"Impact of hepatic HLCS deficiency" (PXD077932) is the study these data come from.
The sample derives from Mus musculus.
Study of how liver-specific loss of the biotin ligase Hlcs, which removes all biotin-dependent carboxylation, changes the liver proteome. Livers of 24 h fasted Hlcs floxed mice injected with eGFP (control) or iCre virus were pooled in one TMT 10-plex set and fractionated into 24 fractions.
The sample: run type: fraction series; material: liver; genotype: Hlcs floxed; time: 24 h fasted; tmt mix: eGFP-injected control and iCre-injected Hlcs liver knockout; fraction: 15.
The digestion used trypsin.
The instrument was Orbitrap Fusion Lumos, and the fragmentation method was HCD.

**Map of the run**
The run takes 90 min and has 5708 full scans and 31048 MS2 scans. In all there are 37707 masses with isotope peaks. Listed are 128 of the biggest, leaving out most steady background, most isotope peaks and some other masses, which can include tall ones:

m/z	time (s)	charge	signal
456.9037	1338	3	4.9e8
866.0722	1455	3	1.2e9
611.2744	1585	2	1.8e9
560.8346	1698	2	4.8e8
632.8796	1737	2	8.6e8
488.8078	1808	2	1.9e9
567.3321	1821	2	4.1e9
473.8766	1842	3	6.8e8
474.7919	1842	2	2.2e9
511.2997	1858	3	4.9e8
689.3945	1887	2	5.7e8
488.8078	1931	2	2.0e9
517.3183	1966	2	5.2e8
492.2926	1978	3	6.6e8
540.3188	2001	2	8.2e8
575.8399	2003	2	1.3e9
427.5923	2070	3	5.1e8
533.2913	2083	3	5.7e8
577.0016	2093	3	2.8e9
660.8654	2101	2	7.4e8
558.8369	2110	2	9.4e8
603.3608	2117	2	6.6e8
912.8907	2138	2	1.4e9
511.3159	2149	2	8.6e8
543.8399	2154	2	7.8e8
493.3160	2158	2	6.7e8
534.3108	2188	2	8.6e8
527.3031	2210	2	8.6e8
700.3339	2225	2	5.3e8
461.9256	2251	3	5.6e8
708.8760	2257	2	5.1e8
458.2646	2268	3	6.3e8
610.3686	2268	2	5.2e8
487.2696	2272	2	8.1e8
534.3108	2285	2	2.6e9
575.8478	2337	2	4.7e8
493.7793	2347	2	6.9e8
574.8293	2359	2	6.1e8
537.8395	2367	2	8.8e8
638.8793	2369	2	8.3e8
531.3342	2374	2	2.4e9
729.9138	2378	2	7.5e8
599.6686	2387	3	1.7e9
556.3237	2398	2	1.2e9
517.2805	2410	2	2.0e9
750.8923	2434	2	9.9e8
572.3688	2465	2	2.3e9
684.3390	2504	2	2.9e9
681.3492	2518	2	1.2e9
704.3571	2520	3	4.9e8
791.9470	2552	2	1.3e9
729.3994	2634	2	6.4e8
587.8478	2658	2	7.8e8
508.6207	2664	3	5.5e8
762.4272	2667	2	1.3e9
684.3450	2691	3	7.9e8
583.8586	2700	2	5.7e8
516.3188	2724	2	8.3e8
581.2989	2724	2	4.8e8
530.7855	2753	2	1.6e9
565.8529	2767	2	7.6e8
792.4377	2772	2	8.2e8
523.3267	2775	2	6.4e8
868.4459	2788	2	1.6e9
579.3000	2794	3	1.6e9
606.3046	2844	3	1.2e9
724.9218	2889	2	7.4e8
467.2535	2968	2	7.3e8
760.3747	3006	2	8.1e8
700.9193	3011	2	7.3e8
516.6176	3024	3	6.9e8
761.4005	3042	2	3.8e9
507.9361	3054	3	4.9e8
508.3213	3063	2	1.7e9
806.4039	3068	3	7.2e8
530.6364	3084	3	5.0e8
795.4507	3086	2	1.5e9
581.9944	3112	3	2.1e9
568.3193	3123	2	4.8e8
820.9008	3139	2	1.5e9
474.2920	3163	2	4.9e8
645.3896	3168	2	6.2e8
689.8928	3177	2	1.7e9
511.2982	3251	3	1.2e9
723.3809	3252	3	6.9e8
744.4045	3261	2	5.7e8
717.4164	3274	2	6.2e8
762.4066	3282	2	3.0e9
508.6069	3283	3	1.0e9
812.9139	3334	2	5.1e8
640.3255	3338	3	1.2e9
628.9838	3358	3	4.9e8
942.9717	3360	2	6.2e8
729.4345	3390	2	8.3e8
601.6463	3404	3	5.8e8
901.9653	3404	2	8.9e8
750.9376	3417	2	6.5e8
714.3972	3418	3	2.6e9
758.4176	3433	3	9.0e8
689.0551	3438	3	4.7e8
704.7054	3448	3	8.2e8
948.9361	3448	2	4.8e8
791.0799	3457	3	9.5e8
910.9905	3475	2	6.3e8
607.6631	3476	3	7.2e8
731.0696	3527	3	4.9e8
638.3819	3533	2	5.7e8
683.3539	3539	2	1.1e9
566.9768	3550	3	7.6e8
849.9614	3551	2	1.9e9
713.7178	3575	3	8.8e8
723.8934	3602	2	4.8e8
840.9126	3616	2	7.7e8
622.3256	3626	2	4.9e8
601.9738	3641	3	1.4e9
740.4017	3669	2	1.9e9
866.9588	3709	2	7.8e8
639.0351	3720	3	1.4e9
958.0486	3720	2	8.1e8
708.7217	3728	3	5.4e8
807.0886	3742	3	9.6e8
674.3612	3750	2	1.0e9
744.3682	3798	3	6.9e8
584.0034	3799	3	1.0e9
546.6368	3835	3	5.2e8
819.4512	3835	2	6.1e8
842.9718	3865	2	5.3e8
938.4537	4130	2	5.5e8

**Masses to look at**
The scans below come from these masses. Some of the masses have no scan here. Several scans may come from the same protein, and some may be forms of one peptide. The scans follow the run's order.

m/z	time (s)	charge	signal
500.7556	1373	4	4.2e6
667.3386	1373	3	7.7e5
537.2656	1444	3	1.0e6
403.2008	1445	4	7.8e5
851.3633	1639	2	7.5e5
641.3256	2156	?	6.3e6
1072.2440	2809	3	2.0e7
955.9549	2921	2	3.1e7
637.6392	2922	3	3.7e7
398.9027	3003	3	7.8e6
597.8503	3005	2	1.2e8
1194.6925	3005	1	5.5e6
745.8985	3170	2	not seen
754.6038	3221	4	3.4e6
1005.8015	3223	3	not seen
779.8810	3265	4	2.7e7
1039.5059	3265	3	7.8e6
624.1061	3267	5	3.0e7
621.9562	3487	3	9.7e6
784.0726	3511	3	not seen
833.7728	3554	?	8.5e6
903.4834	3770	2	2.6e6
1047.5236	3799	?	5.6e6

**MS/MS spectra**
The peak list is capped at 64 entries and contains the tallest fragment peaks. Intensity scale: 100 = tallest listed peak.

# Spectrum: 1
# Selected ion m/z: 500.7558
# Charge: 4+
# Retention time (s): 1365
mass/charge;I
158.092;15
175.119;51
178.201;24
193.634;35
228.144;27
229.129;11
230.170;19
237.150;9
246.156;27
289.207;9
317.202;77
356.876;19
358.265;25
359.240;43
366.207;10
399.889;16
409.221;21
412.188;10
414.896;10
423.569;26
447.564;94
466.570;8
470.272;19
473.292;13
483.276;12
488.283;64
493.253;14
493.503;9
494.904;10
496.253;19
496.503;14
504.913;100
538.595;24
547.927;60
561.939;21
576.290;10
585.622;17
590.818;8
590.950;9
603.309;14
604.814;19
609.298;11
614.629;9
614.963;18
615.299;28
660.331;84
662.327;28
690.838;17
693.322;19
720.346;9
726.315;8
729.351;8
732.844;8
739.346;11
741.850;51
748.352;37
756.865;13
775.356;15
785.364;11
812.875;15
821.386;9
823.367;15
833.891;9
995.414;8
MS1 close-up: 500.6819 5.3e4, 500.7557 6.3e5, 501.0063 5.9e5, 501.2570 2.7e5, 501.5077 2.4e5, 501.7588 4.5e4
Annotation: 158.092: y1-NH3, 175.119: y1, 228.144: y2-H2O, 229.129: y2-NH3, 230.170: intact tag, 246.156: y2, 289.207: a1, 317.202: b1, 359.240: y3, 366.207: b8^3, 409.221: b9^3, 447.564: b10^3, 466.570: b11^3, 470.272: y4-H2O, 473.292: a3, 483.276: b3-H2O, 488.283: y4, 496.253: parent-H2O^4, 496.503: parent-NH3^4, 504.913: b12^3, 547.927: b13^3, 561.939: y15^3, 585.622: b14^3, 603.309: y5, 604.814: b9-NH3^2, 609.298: b15^3, 660.331: y6, 662.327: b10-NH3^2, 690.838: b11-NH3^2, 693.322: y12-NH3^2, 741.850: y13-NH3^2, 748.352: b12-NH3^2, 756.865: b12^2, 775.356: y7, 785.364: y14-NH3^2, 812.875: b13-NH3^2, 821.386: b13^2, 833.891: y15-NH3^2
Candidate peptides:
1) (+229.16)-SPSPGRREEDGDELAR, 99%
Protein: Oxygen-dependent coproporphyrinogen-III oxidase, mitochondrial (Cpox, P36552)

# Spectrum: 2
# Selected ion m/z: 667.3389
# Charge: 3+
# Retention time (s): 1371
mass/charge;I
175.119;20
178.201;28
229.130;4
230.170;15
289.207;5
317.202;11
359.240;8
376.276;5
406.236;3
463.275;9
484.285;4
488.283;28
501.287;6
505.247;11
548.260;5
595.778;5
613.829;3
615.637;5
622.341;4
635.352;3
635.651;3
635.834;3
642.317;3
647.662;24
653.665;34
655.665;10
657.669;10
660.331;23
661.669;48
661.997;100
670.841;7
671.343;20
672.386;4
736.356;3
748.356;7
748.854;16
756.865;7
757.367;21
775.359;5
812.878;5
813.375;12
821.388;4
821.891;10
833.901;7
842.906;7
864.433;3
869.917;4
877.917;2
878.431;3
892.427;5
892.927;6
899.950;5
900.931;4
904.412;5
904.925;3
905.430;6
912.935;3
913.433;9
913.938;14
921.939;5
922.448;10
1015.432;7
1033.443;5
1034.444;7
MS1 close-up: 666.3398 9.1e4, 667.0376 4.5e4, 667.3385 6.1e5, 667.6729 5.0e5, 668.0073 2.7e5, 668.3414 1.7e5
The same neutral mass as scan 1, in a different charge state and at about the same time. Recurring here: scan 1's b1, b12^2, b13^2, y1, y3, y4, y6 and y7.
Annotation: 175.119: y1, 229.130: y2-NH3, 230.170: intact tag, 289.207: a1, 317.202: b1, 359.240: y3, 406.236: b6^2, 484.285: b7^2, 488.283: y4, 501.287: b3, 642.317: y6-H2O, 660.331: y6, 661.669: parent-NH3^3, 661.997: parent-NH3^3 isotope, 670.841: b10^2, 748.356: b12-NH3^2, 756.865: b12^2, 775.359: y7, 812.878: b13-NH3^2, 821.388: b13^2, 1015.432: y9-H2O, 1033.443: y9
Candidate peptides:
1) (+229.16)-SPSPGRREEDGDELAR, 99%
Protein: Oxygen-dependent coproporphyrinogen-III oxidase, mitochondrial (Cpox, P36552)

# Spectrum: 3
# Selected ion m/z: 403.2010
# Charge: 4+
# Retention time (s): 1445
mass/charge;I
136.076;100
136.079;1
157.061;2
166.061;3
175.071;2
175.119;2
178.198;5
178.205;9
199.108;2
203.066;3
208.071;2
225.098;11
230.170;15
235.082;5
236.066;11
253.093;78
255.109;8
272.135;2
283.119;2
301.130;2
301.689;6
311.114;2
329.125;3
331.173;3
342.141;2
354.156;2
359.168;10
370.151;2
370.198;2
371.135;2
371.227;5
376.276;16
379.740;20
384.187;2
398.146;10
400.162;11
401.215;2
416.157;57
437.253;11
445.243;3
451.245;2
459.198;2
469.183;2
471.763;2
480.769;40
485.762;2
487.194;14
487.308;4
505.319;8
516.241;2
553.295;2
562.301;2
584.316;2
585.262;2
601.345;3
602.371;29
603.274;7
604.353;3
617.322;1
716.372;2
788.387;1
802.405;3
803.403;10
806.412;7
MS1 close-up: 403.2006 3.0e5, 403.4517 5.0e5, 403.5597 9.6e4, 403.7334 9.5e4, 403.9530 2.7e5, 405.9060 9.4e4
Annotation: 136.076: imm. Y, 175.071: int. SD-CO, 203.066: int. SD, 225.098: a2, 230.170: intact tag, 235.082: b2-H2O, 253.093: b2, 272.135: int. DR, 301.130: int. HY, 301.689: y3^2, 359.168: int. SDR, 371.227: y4-NH3^2, 376.276: y1, 379.740: y4^2, 398.146: b3-H2O, 416.157: b3, 437.253: y5^2, 459.198: a4, 469.183: b4-H2O, 471.763: y6-H2O^2, 480.769: y6^2, 487.194: b4, 487.308: y2-H2O, 505.319: y2, 553.295: y7-H2O^2, 562.301: y7^2, 602.371: y3
Candidate peptides:
1) DHYAYSDRPEK(+229.16), 99%
Protein: Protein transport protein Sec16A (Sec16a, E9QAT4)

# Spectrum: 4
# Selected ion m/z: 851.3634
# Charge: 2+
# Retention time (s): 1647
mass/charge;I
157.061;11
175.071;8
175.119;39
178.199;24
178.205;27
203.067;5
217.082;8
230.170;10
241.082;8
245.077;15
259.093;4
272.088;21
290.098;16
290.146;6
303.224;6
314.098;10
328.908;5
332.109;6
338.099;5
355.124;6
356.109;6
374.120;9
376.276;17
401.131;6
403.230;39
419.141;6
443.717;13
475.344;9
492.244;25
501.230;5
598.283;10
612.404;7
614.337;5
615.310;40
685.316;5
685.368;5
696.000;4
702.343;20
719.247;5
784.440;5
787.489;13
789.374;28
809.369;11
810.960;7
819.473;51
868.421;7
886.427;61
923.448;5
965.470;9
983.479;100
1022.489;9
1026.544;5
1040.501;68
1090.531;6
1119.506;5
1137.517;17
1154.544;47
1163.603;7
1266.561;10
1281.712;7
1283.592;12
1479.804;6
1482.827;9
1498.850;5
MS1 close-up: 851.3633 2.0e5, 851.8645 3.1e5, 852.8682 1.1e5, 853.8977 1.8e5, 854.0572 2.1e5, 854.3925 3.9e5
Annotation: 157.061: b2-H2O, 175.071: b2, 175.119: y1, 203.067: int. SD, 217.082: int. DE-CO, 241.082: int. EE-H2O, 245.077: int. DE, 259.093: int. EE, 272.088: b3-H2O, 290.098: b3, 290.146: y2, 314.098: int. SDE-H2O, 332.109: int. SDE, 356.109: int. DEE-H2O, 374.120: int. DEE, 401.131: b4-H2O, 403.230: y3, 419.141: b4, 443.717: y8^2, 492.244: y9^2, 501.230: y4-NH3, 598.283: y5-NH3, 615.310: y5, 685.316: y6-NH3, 702.343: y6, 719.247: b7, 789.374: y7, 868.421: y8-H2O, 886.427: y8, 965.470: y9-H2O, 983.479: y9, 1022.489: y10-H2O, 1040.501: y10, 1137.517: y11-NH3, 1154.544: y11, 1266.561: y12-NH3, 1283.592: y12
Candidate peptides:
1) SSDEENGPPSSPDLDR, 99%
Protein: Proline-rich AKT1 substrate 1 (Akt1s1, Q9D1F4)

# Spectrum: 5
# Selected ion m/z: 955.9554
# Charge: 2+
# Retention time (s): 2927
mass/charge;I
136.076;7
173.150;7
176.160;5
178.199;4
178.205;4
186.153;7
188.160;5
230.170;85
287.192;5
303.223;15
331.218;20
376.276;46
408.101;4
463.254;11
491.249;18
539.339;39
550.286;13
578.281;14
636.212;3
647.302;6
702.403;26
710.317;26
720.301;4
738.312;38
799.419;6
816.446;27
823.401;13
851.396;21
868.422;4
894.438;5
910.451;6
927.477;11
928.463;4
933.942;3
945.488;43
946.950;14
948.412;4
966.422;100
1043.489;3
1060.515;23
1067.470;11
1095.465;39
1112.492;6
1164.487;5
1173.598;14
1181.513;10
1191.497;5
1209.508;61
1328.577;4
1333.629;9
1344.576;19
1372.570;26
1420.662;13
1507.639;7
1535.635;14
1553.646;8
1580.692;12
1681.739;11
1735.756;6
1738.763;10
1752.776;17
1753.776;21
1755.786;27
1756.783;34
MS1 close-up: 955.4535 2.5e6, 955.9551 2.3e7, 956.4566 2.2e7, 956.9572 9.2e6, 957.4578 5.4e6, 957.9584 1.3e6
Annotation: 136.076: imm. Y, 230.170: intact tag, 303.223: a1, 331.218: b1, 376.276: y1, 408.101: int. C(+57.02)SC(+57.02), 463.254: a2, 491.249: b2, 539.339: y2, 550.286: a3, 578.281: b3, 702.403: y3, 710.317: a4, 720.301: b4-H2O, 738.312: b4, 799.419: y4-NH3, 816.446: y4, 823.401: a5, 851.396: b5, 927.477: y5-H2O, 928.463: y5-NH3, 945.488: y5, 946.950: parent-H2O^2, 948.412: b6-H2O, 966.422: b6, 1043.489: y6-NH3, 1060.515: y6, 1067.470: a7, 1095.465: b7, 1173.598: y7, 1181.513: a8, 1191.497: b8-H2O, 1209.508: b8, 1333.629: y8, 1344.576: a9, 1372.570: b9, 1420.662: y9, 1507.639: a10, 1535.635: b10, 1580.692: y10
Candidate peptides:
1) (+229.16)-TC(+57.02)SC(+57.02)LDENYYK(+229.16), 99%
Protein: Homogentisate 1,2-dioxygenase (Hgd, O09173)

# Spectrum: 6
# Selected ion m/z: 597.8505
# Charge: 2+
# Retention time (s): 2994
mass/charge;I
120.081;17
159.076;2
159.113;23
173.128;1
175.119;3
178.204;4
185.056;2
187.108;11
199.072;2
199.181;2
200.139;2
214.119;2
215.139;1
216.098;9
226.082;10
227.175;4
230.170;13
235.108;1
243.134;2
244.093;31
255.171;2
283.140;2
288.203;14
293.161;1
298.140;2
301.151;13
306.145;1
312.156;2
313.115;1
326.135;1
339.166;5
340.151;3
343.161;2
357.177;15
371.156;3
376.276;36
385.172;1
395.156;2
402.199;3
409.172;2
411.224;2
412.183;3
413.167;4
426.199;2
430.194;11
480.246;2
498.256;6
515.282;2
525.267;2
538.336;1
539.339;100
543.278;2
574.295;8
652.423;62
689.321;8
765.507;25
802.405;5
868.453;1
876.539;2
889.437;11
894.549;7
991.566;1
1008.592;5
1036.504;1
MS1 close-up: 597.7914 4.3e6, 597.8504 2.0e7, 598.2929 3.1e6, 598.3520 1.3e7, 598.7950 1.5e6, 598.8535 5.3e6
Annotation: 159.113: a2, 187.108: b2, 199.181: int. LI-CO, 214.119: int. VN, 215.139: int. EL-CO, 216.098: int. NE-CO, 226.082: int. NE-H2O, 227.175: int. LI, 230.170: intact tag, 243.134: int. EL, 244.093: int. NE, 283.140: b3-H2O, 301.151: b3, 339.166: int. NEL-H2O, 343.161: int. VNE, 357.177: int. NEL, 376.276: y1, 402.199: a4, 412.183: b4-H2O, 413.167: b4-NH3, 430.194: b4, 515.282: a5, 525.267: b5-H2O, 539.339: y2, 543.278: b5, 652.423: y3, 765.507: y4, 802.405: b7-NH3, 876.539: y5-H2O, 894.549: y5, 991.566: y6-NH3, 1008.592: y6
Candidate peptides:
1) SVNELIYK(+229.16), 99%
Protein: Large ribosomal subunit protein uL30 (Rpl7, P14148)

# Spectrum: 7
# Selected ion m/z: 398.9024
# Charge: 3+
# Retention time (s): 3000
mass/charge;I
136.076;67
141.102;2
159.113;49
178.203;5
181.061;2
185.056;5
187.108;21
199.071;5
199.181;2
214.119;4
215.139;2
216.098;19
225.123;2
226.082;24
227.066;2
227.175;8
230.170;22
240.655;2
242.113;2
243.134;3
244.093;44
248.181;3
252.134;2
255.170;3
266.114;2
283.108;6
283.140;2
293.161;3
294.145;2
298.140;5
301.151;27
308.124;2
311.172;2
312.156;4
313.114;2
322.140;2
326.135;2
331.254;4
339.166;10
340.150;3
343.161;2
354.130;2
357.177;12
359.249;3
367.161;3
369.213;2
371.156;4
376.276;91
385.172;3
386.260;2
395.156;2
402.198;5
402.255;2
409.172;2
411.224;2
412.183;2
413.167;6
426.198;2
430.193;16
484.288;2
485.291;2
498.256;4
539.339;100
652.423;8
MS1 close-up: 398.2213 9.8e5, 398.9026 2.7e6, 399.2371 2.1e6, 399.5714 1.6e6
The same neutral mass as scan 6, in a different charge state and at about the same time. Recurring here: scan 6's b2, b3, b4, y1, y2 and y3.
Annotation: 136.076: imm. Y, 159.113: a2, 187.108: b2, 199.181: int. LI-CO, 214.119: int. VN, 215.139: int. EL-CO, 216.098: int. NE-CO, 225.123: int. EL-H2O, 226.082: int. NE-H2O, 227.175: int. LI, 230.170: intact tag, 243.134: int. EL, 244.093: int. NE, 283.140: b3-H2O, 301.151: b3, 339.166: int. NEL-H2O, 343.161: int. VNE, 357.177: int. NEL, 359.249: y1-NH3, 376.276: y1, 402.198: a4, 412.183: b4-H2O, 413.167: b4-NH3, 430.193: b4, 539.339: y2, 652.423: y3
Candidate peptides:
1) SVNELIYK(+229.16), 99%
Protein: Large ribosomal subunit protein uL30 (Rpl7, P14148)

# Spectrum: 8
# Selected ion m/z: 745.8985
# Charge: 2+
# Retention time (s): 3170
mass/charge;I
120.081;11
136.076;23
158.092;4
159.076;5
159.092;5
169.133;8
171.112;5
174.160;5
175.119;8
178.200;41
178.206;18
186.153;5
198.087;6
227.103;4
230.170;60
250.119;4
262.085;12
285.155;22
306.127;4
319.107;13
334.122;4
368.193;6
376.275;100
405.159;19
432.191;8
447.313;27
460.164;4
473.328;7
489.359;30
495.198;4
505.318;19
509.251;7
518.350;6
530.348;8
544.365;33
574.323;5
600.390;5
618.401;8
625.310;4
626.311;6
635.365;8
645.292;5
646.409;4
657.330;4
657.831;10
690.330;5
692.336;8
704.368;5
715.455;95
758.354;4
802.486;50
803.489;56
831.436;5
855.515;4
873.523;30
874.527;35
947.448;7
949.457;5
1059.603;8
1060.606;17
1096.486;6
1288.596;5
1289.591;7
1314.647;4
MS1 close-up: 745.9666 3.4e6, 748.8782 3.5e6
Annotation: 159.092: imm. W, 171.112: b2, 230.170: intact tag, 285.155: b3, 319.107: int. GNM(+15.99), 368.193: b4-CH4SO, 376.275: y1, 405.159: int. M(+15.99)WA, 432.191: b4, 489.359: y2, 600.390: y3-H2O, 618.401: y3, 625.310: b6-CH4SO, 715.455: y4, 802.486: y5, 855.515: y6-H2O, 873.523: y6, 1059.603: y7
Candidate peptides:
1) IGNM(+15.99)WASPELK(+229.16), 99%
Protein: Protein transport protein Sec16A (Sec16a, E9QAT4)

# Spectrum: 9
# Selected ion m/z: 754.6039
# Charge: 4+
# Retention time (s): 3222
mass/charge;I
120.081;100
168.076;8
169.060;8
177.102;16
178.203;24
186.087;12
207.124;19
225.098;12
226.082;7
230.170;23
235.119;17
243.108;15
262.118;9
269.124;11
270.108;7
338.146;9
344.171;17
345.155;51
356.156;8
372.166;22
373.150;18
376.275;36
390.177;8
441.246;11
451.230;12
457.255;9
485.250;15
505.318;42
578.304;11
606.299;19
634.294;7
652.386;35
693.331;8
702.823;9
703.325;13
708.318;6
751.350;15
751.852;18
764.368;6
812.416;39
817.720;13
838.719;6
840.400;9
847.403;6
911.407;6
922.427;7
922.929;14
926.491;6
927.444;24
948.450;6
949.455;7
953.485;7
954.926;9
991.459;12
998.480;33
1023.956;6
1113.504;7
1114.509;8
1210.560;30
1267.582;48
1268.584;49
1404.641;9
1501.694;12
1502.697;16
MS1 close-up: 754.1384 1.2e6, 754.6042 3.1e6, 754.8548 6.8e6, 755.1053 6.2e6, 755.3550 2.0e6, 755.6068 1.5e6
Annotation: 120.081: imm. F, 168.076: b2-H2O, 169.060: b2-NH3, 186.087: b2, 207.124: int. PH-CO, 225.098: b3-H2O, 226.082: b3-NH3, 230.170: intact tag, 235.119: int. PH, 243.108: b3, 262.118: int. GGF, 269.124: int. PGGG, 270.108: int. GPD, 356.156: int. PGGGS, 372.166: b4-H2O, 373.150: b4-NH3, 376.275: y1, 390.177: b4, 485.250: b5-H2O, 505.318: y2, 634.294: y9^2, 652.386: y3, 702.823: y10^2, 703.325: y10^2 isotope, 751.350: y11^2, 751.852: y11^2 isotope, 812.416: y4, 840.400: b10-H2O, 927.444: y5, 953.485: b11-H2O, 998.480: y6, 1113.504: y7, 1114.509: y18-NH3^2, 1210.560: y8, 1267.582: y9, 1268.584: y9 isotope, 1404.641: y10, 1501.694: y11, 1502.697: y11 isotope
Candidate peptides:
1) QGGFLPGGGSLHSAM(+15.99)TPHGPDADC(+57.02)FEK(+229.16), 85%
2) QGGFLPGGGSLH(+15.99)SAMTPHGPDADC(+57.02)FEK(+229.16), 10%
Same sequence; the site is what is uncertain.
Protein: Homogentisate 1,2-dioxygenase (Hgd, O09173)

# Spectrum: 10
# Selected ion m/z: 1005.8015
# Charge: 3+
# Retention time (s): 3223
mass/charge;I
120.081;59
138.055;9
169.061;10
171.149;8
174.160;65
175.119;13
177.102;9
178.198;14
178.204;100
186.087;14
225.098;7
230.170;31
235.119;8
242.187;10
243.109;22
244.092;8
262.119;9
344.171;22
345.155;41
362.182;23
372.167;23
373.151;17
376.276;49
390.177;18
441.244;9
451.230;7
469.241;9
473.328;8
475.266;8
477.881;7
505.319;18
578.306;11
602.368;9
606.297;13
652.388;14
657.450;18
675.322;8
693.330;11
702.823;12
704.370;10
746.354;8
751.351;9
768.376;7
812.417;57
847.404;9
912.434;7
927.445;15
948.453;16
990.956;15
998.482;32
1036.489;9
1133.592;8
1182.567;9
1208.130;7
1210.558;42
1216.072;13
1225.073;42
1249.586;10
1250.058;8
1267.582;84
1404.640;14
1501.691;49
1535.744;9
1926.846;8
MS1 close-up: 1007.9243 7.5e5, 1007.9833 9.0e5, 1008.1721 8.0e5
Same neutral mass as scan 9, at another charge and at about the same time. A modification may sit on another residue here, which would move the fragments between the two sites. Shared peaks include that scan's y5, y6, y8, y9, y10, y10^2, y11 and y11^2.
Annotation: 120.081: imm. F, 169.061: b2-NH3, 186.087: b2, 225.098: b3-H2O, 230.170: intact tag, 235.119: int. PH, 243.109: b3, 262.119: int. GGF, 362.182: a4, 372.167: b4-H2O, 373.151: b4-NH3, 376.276: y1, 390.177: b4, 505.319: y2, 606.297: b13^2, 652.388: y3, 702.823: y10^2, 751.351: y11^2, 812.417: y4, 927.445: y5, 998.482: y6, 1210.558: y8, 1267.582: y9, 1404.640: y10, 1501.691: y11
Candidate peptides:
1) QGGFLP(+15.99)GGGSLHSAMTPHGPDADC(+57.02)FEK(+229.16), 75%
2) QGGFLPGGGSLHSAM(+15.99)TPHGPDADC(+57.02)FEK(+229.16), 20%
Same sequence; the site is what is uncertain.
Protein: Homogentisate 1,2-dioxygenase (Hgd, O09173)

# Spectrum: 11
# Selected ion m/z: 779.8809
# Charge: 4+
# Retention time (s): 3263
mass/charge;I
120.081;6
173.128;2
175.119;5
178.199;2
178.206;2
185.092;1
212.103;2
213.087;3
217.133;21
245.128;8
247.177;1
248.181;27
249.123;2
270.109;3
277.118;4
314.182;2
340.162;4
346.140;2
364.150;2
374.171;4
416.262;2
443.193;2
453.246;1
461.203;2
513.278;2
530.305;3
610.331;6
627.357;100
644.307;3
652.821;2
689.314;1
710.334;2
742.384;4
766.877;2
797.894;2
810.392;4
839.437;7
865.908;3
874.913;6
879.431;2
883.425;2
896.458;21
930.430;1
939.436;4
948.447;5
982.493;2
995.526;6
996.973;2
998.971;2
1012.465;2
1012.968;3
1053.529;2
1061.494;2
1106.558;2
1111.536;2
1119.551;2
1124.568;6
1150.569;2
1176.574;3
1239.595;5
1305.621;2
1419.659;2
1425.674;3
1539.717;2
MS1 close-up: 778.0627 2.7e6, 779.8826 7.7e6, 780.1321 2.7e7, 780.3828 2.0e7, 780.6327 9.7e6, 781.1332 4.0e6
Annotation: 120.081: imm. F, 175.119: y1, 185.092: int. PD-CO, 212.103: int. PN, 213.087: int. PD, 249.123: int. FE-CO, 270.109: int. GPD, 277.118: int. FE, 314.182: y5^2, 340.162: int. PNQ, 346.140: int. FES-H2O, 364.150: int. FES, 416.262: y3, 453.246: int. PNQL, 513.278: y4-NH3, 530.305: y4, 610.331: y5-NH3, 627.357: y5, 742.384: y6, 839.437: y7, 879.431: y8-NH3, 896.458: y8, 930.430: y16-NH3^2, 995.526: y9, 996.973: b15^2, 998.971: y17-NH3^2, 1061.494: b16^2, 1106.558: y10-H2O, 1124.568: y10, 1239.595: y11, 1425.674: y12, 1539.717: y13
Candidate peptides:
1) (+229.16)-PFESIDQGHVTHNWDEVGPDPNQLR, 99%
Protein: Homogentisate 1,2-dioxygenase (Hgd, O09173)

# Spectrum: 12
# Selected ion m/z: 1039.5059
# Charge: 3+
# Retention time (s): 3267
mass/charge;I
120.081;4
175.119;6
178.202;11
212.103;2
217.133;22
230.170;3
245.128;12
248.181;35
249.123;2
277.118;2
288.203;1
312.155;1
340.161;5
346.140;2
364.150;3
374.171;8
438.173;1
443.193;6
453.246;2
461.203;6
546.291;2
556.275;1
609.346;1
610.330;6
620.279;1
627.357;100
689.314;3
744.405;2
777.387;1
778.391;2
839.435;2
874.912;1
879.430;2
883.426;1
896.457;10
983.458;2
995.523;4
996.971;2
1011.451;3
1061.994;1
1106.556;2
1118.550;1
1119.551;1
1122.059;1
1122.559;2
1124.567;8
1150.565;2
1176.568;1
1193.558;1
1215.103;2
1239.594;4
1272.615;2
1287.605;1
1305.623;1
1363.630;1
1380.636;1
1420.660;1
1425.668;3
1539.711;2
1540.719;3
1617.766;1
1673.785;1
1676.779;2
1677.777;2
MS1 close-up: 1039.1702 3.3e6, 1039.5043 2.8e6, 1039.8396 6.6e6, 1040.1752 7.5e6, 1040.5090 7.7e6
The same neutral mass as scan 11, in a different charge state and at about the same time. Recurring here: scan 11's y5, y7, y8, y9, y10, y11, y12 and y13.
Annotation: 120.081: imm. F, 175.119: y1, 212.103: int. PN, 230.170: intact tag, 249.123: int. FE-CO, 277.118: int. FE, 288.203: y2, 340.161: int. PNQ, 346.140: int. FES-H2O, 364.150: int. FES, 438.173: int. DQGH, 453.246: int. PNQL, 610.330: y5-NH3, 627.357: y5, 839.435: y7, 879.430: y8-NH3, 896.457: y8, 995.523: y9, 996.971: b15^2, 1106.556: y10-H2O, 1124.567: y10, 1239.594: y11, 1425.668: y12, 1539.711: y13, 1540.719: y13 isotope, 1676.779: y14, 1677.777: y14 isotope
Candidate peptides:
1) (+229.16)-PFESIDQGHVTHNWDEVGPDPNQLR, 90%
Protein: Homogentisate 1,2-dioxygenase (Hgd, O09173)

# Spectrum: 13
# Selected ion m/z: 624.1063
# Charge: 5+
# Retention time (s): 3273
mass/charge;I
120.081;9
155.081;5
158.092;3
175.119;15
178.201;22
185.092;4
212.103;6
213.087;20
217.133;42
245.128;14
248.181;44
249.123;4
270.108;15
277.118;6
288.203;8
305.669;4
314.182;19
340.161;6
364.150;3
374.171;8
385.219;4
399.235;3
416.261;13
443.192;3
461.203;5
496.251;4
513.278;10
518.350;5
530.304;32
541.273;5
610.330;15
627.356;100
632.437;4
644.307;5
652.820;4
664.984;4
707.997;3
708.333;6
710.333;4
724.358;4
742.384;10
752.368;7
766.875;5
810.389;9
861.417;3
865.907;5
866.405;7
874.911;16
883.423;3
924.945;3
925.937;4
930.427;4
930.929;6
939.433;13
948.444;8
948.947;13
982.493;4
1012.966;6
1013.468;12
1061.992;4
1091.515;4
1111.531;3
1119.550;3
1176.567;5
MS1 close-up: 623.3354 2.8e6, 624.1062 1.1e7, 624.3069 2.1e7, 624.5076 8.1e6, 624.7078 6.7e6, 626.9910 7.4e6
Same neutral mass as scan 11, in a different charge state and at about the same time. Recurring here: that scan's y1, y3, y4, y5, y5^2 and y6.
Annotation: 120.081: imm. F, 155.081: int. GP, 158.092: y1-NH3, 175.119: y1, 185.092: int. PD-CO, 212.103: int. PN, 213.087: int. PD, 249.123: int. FE-CO, 270.108: int. GPD, 277.118: int. FE, 288.203: y2, 305.669: y5-NH3^2, 314.182: y5^2, 340.161: int. PNQ, 364.150: int. FES, 399.235: y3-NH3, 416.261: y3, 513.278: y4-NH3, 530.304: y4, 610.330: y5-NH3, 627.356: y5, 664.984: b15^3, 707.997: b16^3, 708.333: b16^3 isotope, 742.384: y6, 1091.515: y19-NH3^2
Candidate peptides:
1) (+229.16)-PFESIDQGHVTHNWDEVGPDPNQLR, 90%
Protein: Homogentisate 1,2-dioxygenase (Hgd, O09173)

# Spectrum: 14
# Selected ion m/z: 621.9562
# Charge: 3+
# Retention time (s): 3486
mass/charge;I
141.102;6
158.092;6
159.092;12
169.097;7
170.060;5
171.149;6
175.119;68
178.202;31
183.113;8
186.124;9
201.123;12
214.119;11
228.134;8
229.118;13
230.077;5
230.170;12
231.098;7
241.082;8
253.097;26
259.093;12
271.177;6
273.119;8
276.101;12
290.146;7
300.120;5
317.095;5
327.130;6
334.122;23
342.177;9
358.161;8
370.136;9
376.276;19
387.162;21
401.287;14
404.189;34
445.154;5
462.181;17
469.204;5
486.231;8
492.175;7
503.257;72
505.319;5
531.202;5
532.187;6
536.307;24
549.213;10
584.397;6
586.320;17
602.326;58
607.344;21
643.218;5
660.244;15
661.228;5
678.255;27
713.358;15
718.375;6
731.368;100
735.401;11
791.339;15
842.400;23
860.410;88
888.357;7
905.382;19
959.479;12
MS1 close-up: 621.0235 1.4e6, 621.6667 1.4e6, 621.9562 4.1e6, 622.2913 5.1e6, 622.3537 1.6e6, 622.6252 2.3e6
Annotation: 158.092: y1-NH3, 159.092: imm. W, 175.119: y1, 186.124: int. NV-CO, 201.123: int. VE-CO, 214.119: int. NV, 228.134: int. LN, 229.118: int. VE, 230.077: int. ND, 231.098: int. EE-CO, 241.082: int. EE-H2O, 259.093: int. EE, 273.119: y2-NH3, 276.101: int. M(+15.99)Q, 290.146: y2, 334.122: b2, 358.161: int. VEE, 387.162: y3-NH3, 404.189: y3, 445.154: b3-NH3, 462.181: b3, 486.231: y4-NH3, 492.175: int. M(+15.99)QSE, 503.257: y4, 531.202: b4-H2O, 532.187: b4-NH3, 549.213: b4, 602.326: y5, 660.244: b5-H2O, 661.228: b5-NH3, 678.255: b5, 713.358: y6-H2O, 731.368: y6, 791.339: b6, 842.400: y7-H2O, 860.410: y7, 888.357: b7-NH3, 905.382: b7, 959.479: y8
Candidate peptides:
1) WM(+15.99)QSELNVEEVVNDR, 98%
Protein: Protein MIX23 (Mix23, F8WJI3)

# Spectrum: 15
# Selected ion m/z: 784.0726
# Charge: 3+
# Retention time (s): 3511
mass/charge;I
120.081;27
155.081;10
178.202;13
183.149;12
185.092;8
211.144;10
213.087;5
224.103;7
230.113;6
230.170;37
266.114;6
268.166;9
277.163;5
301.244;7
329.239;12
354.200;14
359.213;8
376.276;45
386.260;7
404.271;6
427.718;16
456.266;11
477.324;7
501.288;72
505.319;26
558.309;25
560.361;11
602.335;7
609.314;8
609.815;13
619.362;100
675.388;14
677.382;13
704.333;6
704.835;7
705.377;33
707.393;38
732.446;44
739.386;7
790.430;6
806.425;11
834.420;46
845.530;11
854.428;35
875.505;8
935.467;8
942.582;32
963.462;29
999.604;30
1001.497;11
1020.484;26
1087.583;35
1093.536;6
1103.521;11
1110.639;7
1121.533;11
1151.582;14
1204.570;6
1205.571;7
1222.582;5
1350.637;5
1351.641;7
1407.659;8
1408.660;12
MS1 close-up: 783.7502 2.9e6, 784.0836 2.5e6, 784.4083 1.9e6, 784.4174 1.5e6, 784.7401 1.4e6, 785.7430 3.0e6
Annotation: 120.081: imm. F, 230.170: intact tag, 359.213: b1, 376.276: y1, 456.266: b2, 477.324: y2, 560.361: y3-CH4SO, 675.388: y4-CH4SO, 707.393: b5, 739.386: y4, 790.430: b6-CH4SO, 854.428: b6, 875.505: y6-CH4SO, 1001.497: b7, 1087.583: y8-CH4SO, 1151.582: y8
Candidate peptides:
1) (+229.16)-EPPPGM(+15.99)FVVPDTVDM(+15.99)TK(+229.16), 99%
Protein: Ubiquitin-conjugating enzyme E2 Z (Ube2z, Q3UE37)

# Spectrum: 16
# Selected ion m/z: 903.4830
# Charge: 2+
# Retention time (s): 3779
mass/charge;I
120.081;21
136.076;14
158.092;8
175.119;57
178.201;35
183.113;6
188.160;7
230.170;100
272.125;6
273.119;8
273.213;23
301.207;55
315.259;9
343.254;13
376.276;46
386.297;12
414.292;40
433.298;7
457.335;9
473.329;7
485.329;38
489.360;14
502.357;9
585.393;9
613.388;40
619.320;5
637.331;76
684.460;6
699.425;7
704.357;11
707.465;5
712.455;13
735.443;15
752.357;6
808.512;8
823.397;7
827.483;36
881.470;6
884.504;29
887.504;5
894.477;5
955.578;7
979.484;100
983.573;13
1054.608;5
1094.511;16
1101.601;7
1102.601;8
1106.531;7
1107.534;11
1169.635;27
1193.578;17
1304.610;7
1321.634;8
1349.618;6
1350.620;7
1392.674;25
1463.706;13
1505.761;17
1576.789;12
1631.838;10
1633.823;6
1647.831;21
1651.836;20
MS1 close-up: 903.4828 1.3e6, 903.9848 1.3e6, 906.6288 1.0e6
Annotation: 120.081: imm. F, 158.092: y1-NH3, 175.119: y1, 230.170: intact tag, 272.125: int. VDG, 273.119: y2-NH3, 273.213: a1, 301.207: b1, 386.297: a2, 414.292: b2, 457.335: a3, 485.329: b3, 585.393: a4, 613.388: b4, 619.320: y5-H2O, 637.331: y5, 684.460: a5, 712.455: b5, 752.357: y6, 823.397: y7, 827.483: b6, 884.504: b7, 894.477: parent-H2O^2, 955.578: a8, 979.484: y9, 983.573: b8, 1054.608: b9, 1094.511: y10, 1169.635: b10, 1193.578: y11, 1304.610: y12-NH3, 1321.634: y12, 1392.674: y13, 1505.761: y14, 1631.838: b14
Candidate peptides:
1) (+229.16)-ALAQVDGVADFTVDR, 99%
Protein: Oxygen-dependent coproporphyrinogen-III oxidase, mitochondrial (Cpox, P36552)

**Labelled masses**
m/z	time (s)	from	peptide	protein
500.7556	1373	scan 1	(+229.16)-SPSPGRREEDGDELAR	Cpox
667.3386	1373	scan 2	(+229.16)-SPSPGRREEDGDELAR	Cpox
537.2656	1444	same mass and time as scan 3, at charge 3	DHYAYSDRPEK(+229.16)	Sec16a
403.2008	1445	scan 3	DHYAYSDRPEK(+229.16)	Sec16a
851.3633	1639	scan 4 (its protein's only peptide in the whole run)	SSDEENGPPSSPDLDR	Akt1s1 (rests on one peptide)
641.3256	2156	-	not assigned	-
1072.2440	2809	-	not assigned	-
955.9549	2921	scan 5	(+229.16)-TC(+57.02)SC(+57.02)LDENYYK(+229.16)	Hgd
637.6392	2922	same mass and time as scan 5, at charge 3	(+229.16)-TC(+57.02)SC(+57.02)LDENYYK(+229.16)	Hgd
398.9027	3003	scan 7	SVNELIYK(+229.16)	Rpl7
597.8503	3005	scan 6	SVNELIYK(+229.16)	Rpl7
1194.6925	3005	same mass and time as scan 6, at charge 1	SVNELIYK(+229.16)	Rpl7
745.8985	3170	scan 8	IGNM(+15.99)WASPELK(+229.16)	Sec16a
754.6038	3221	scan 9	QGGFLPGGGSLHSAM(+15.99)TPHGPDADC(+57.02)FEK(+229.16) (site uncertain)	Hgd
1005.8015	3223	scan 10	QGGFLP(+15.99)GGGSLHSAMTPHGPDADC(+57.02)FEK(+229.16) (site uncertain)	Hgd
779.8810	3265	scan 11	(+229.16)-PFESIDQGHVTHNWDEVGPDPNQLR	Hgd
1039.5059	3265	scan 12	(+229.16)-PFESIDQGHVTHNWDEVGPDPNQLR	Hgd
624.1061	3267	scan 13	(+229.16)-PFESIDQGHVTHNWDEVGPDPNQLR	Hgd
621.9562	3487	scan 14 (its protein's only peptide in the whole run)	WM(+15.99)QSELNVEEVVNDR	Mix23 (rests on one peptide)
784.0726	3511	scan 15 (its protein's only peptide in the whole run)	(+229.16)-EPPPGM(+15.99)FVVPDTVDM(+15.99)TK(+229.16)	Ube2z (rests on one peptide)
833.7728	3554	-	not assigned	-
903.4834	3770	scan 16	(+229.16)-ALAQVDGVADFTVDR	Cpox
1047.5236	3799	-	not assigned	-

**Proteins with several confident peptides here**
- Scans 1, 2 and 16: 2 peptides of Oxygen-dependent coproporphyrinogen-III oxidase, mitochondrial (Cpox, P36552). These scans cover residues 99-114 and 155-169 of its 443 residues.
- Scans 3 and 8: 2 peptides of Protein transport protein Sec16A (Sec16a, E9QAT4). These scans cover residues 305-315 and 1318-1328 of its 2357 residues.
- Scans 5, 9, 10, 11, 12 and 13: 3 peptides of Homogentisate 1,2-dioxygenase (Hgd, O09173). These scans cover residues 72-96, 354-380 and 415-425 of its 445 residues.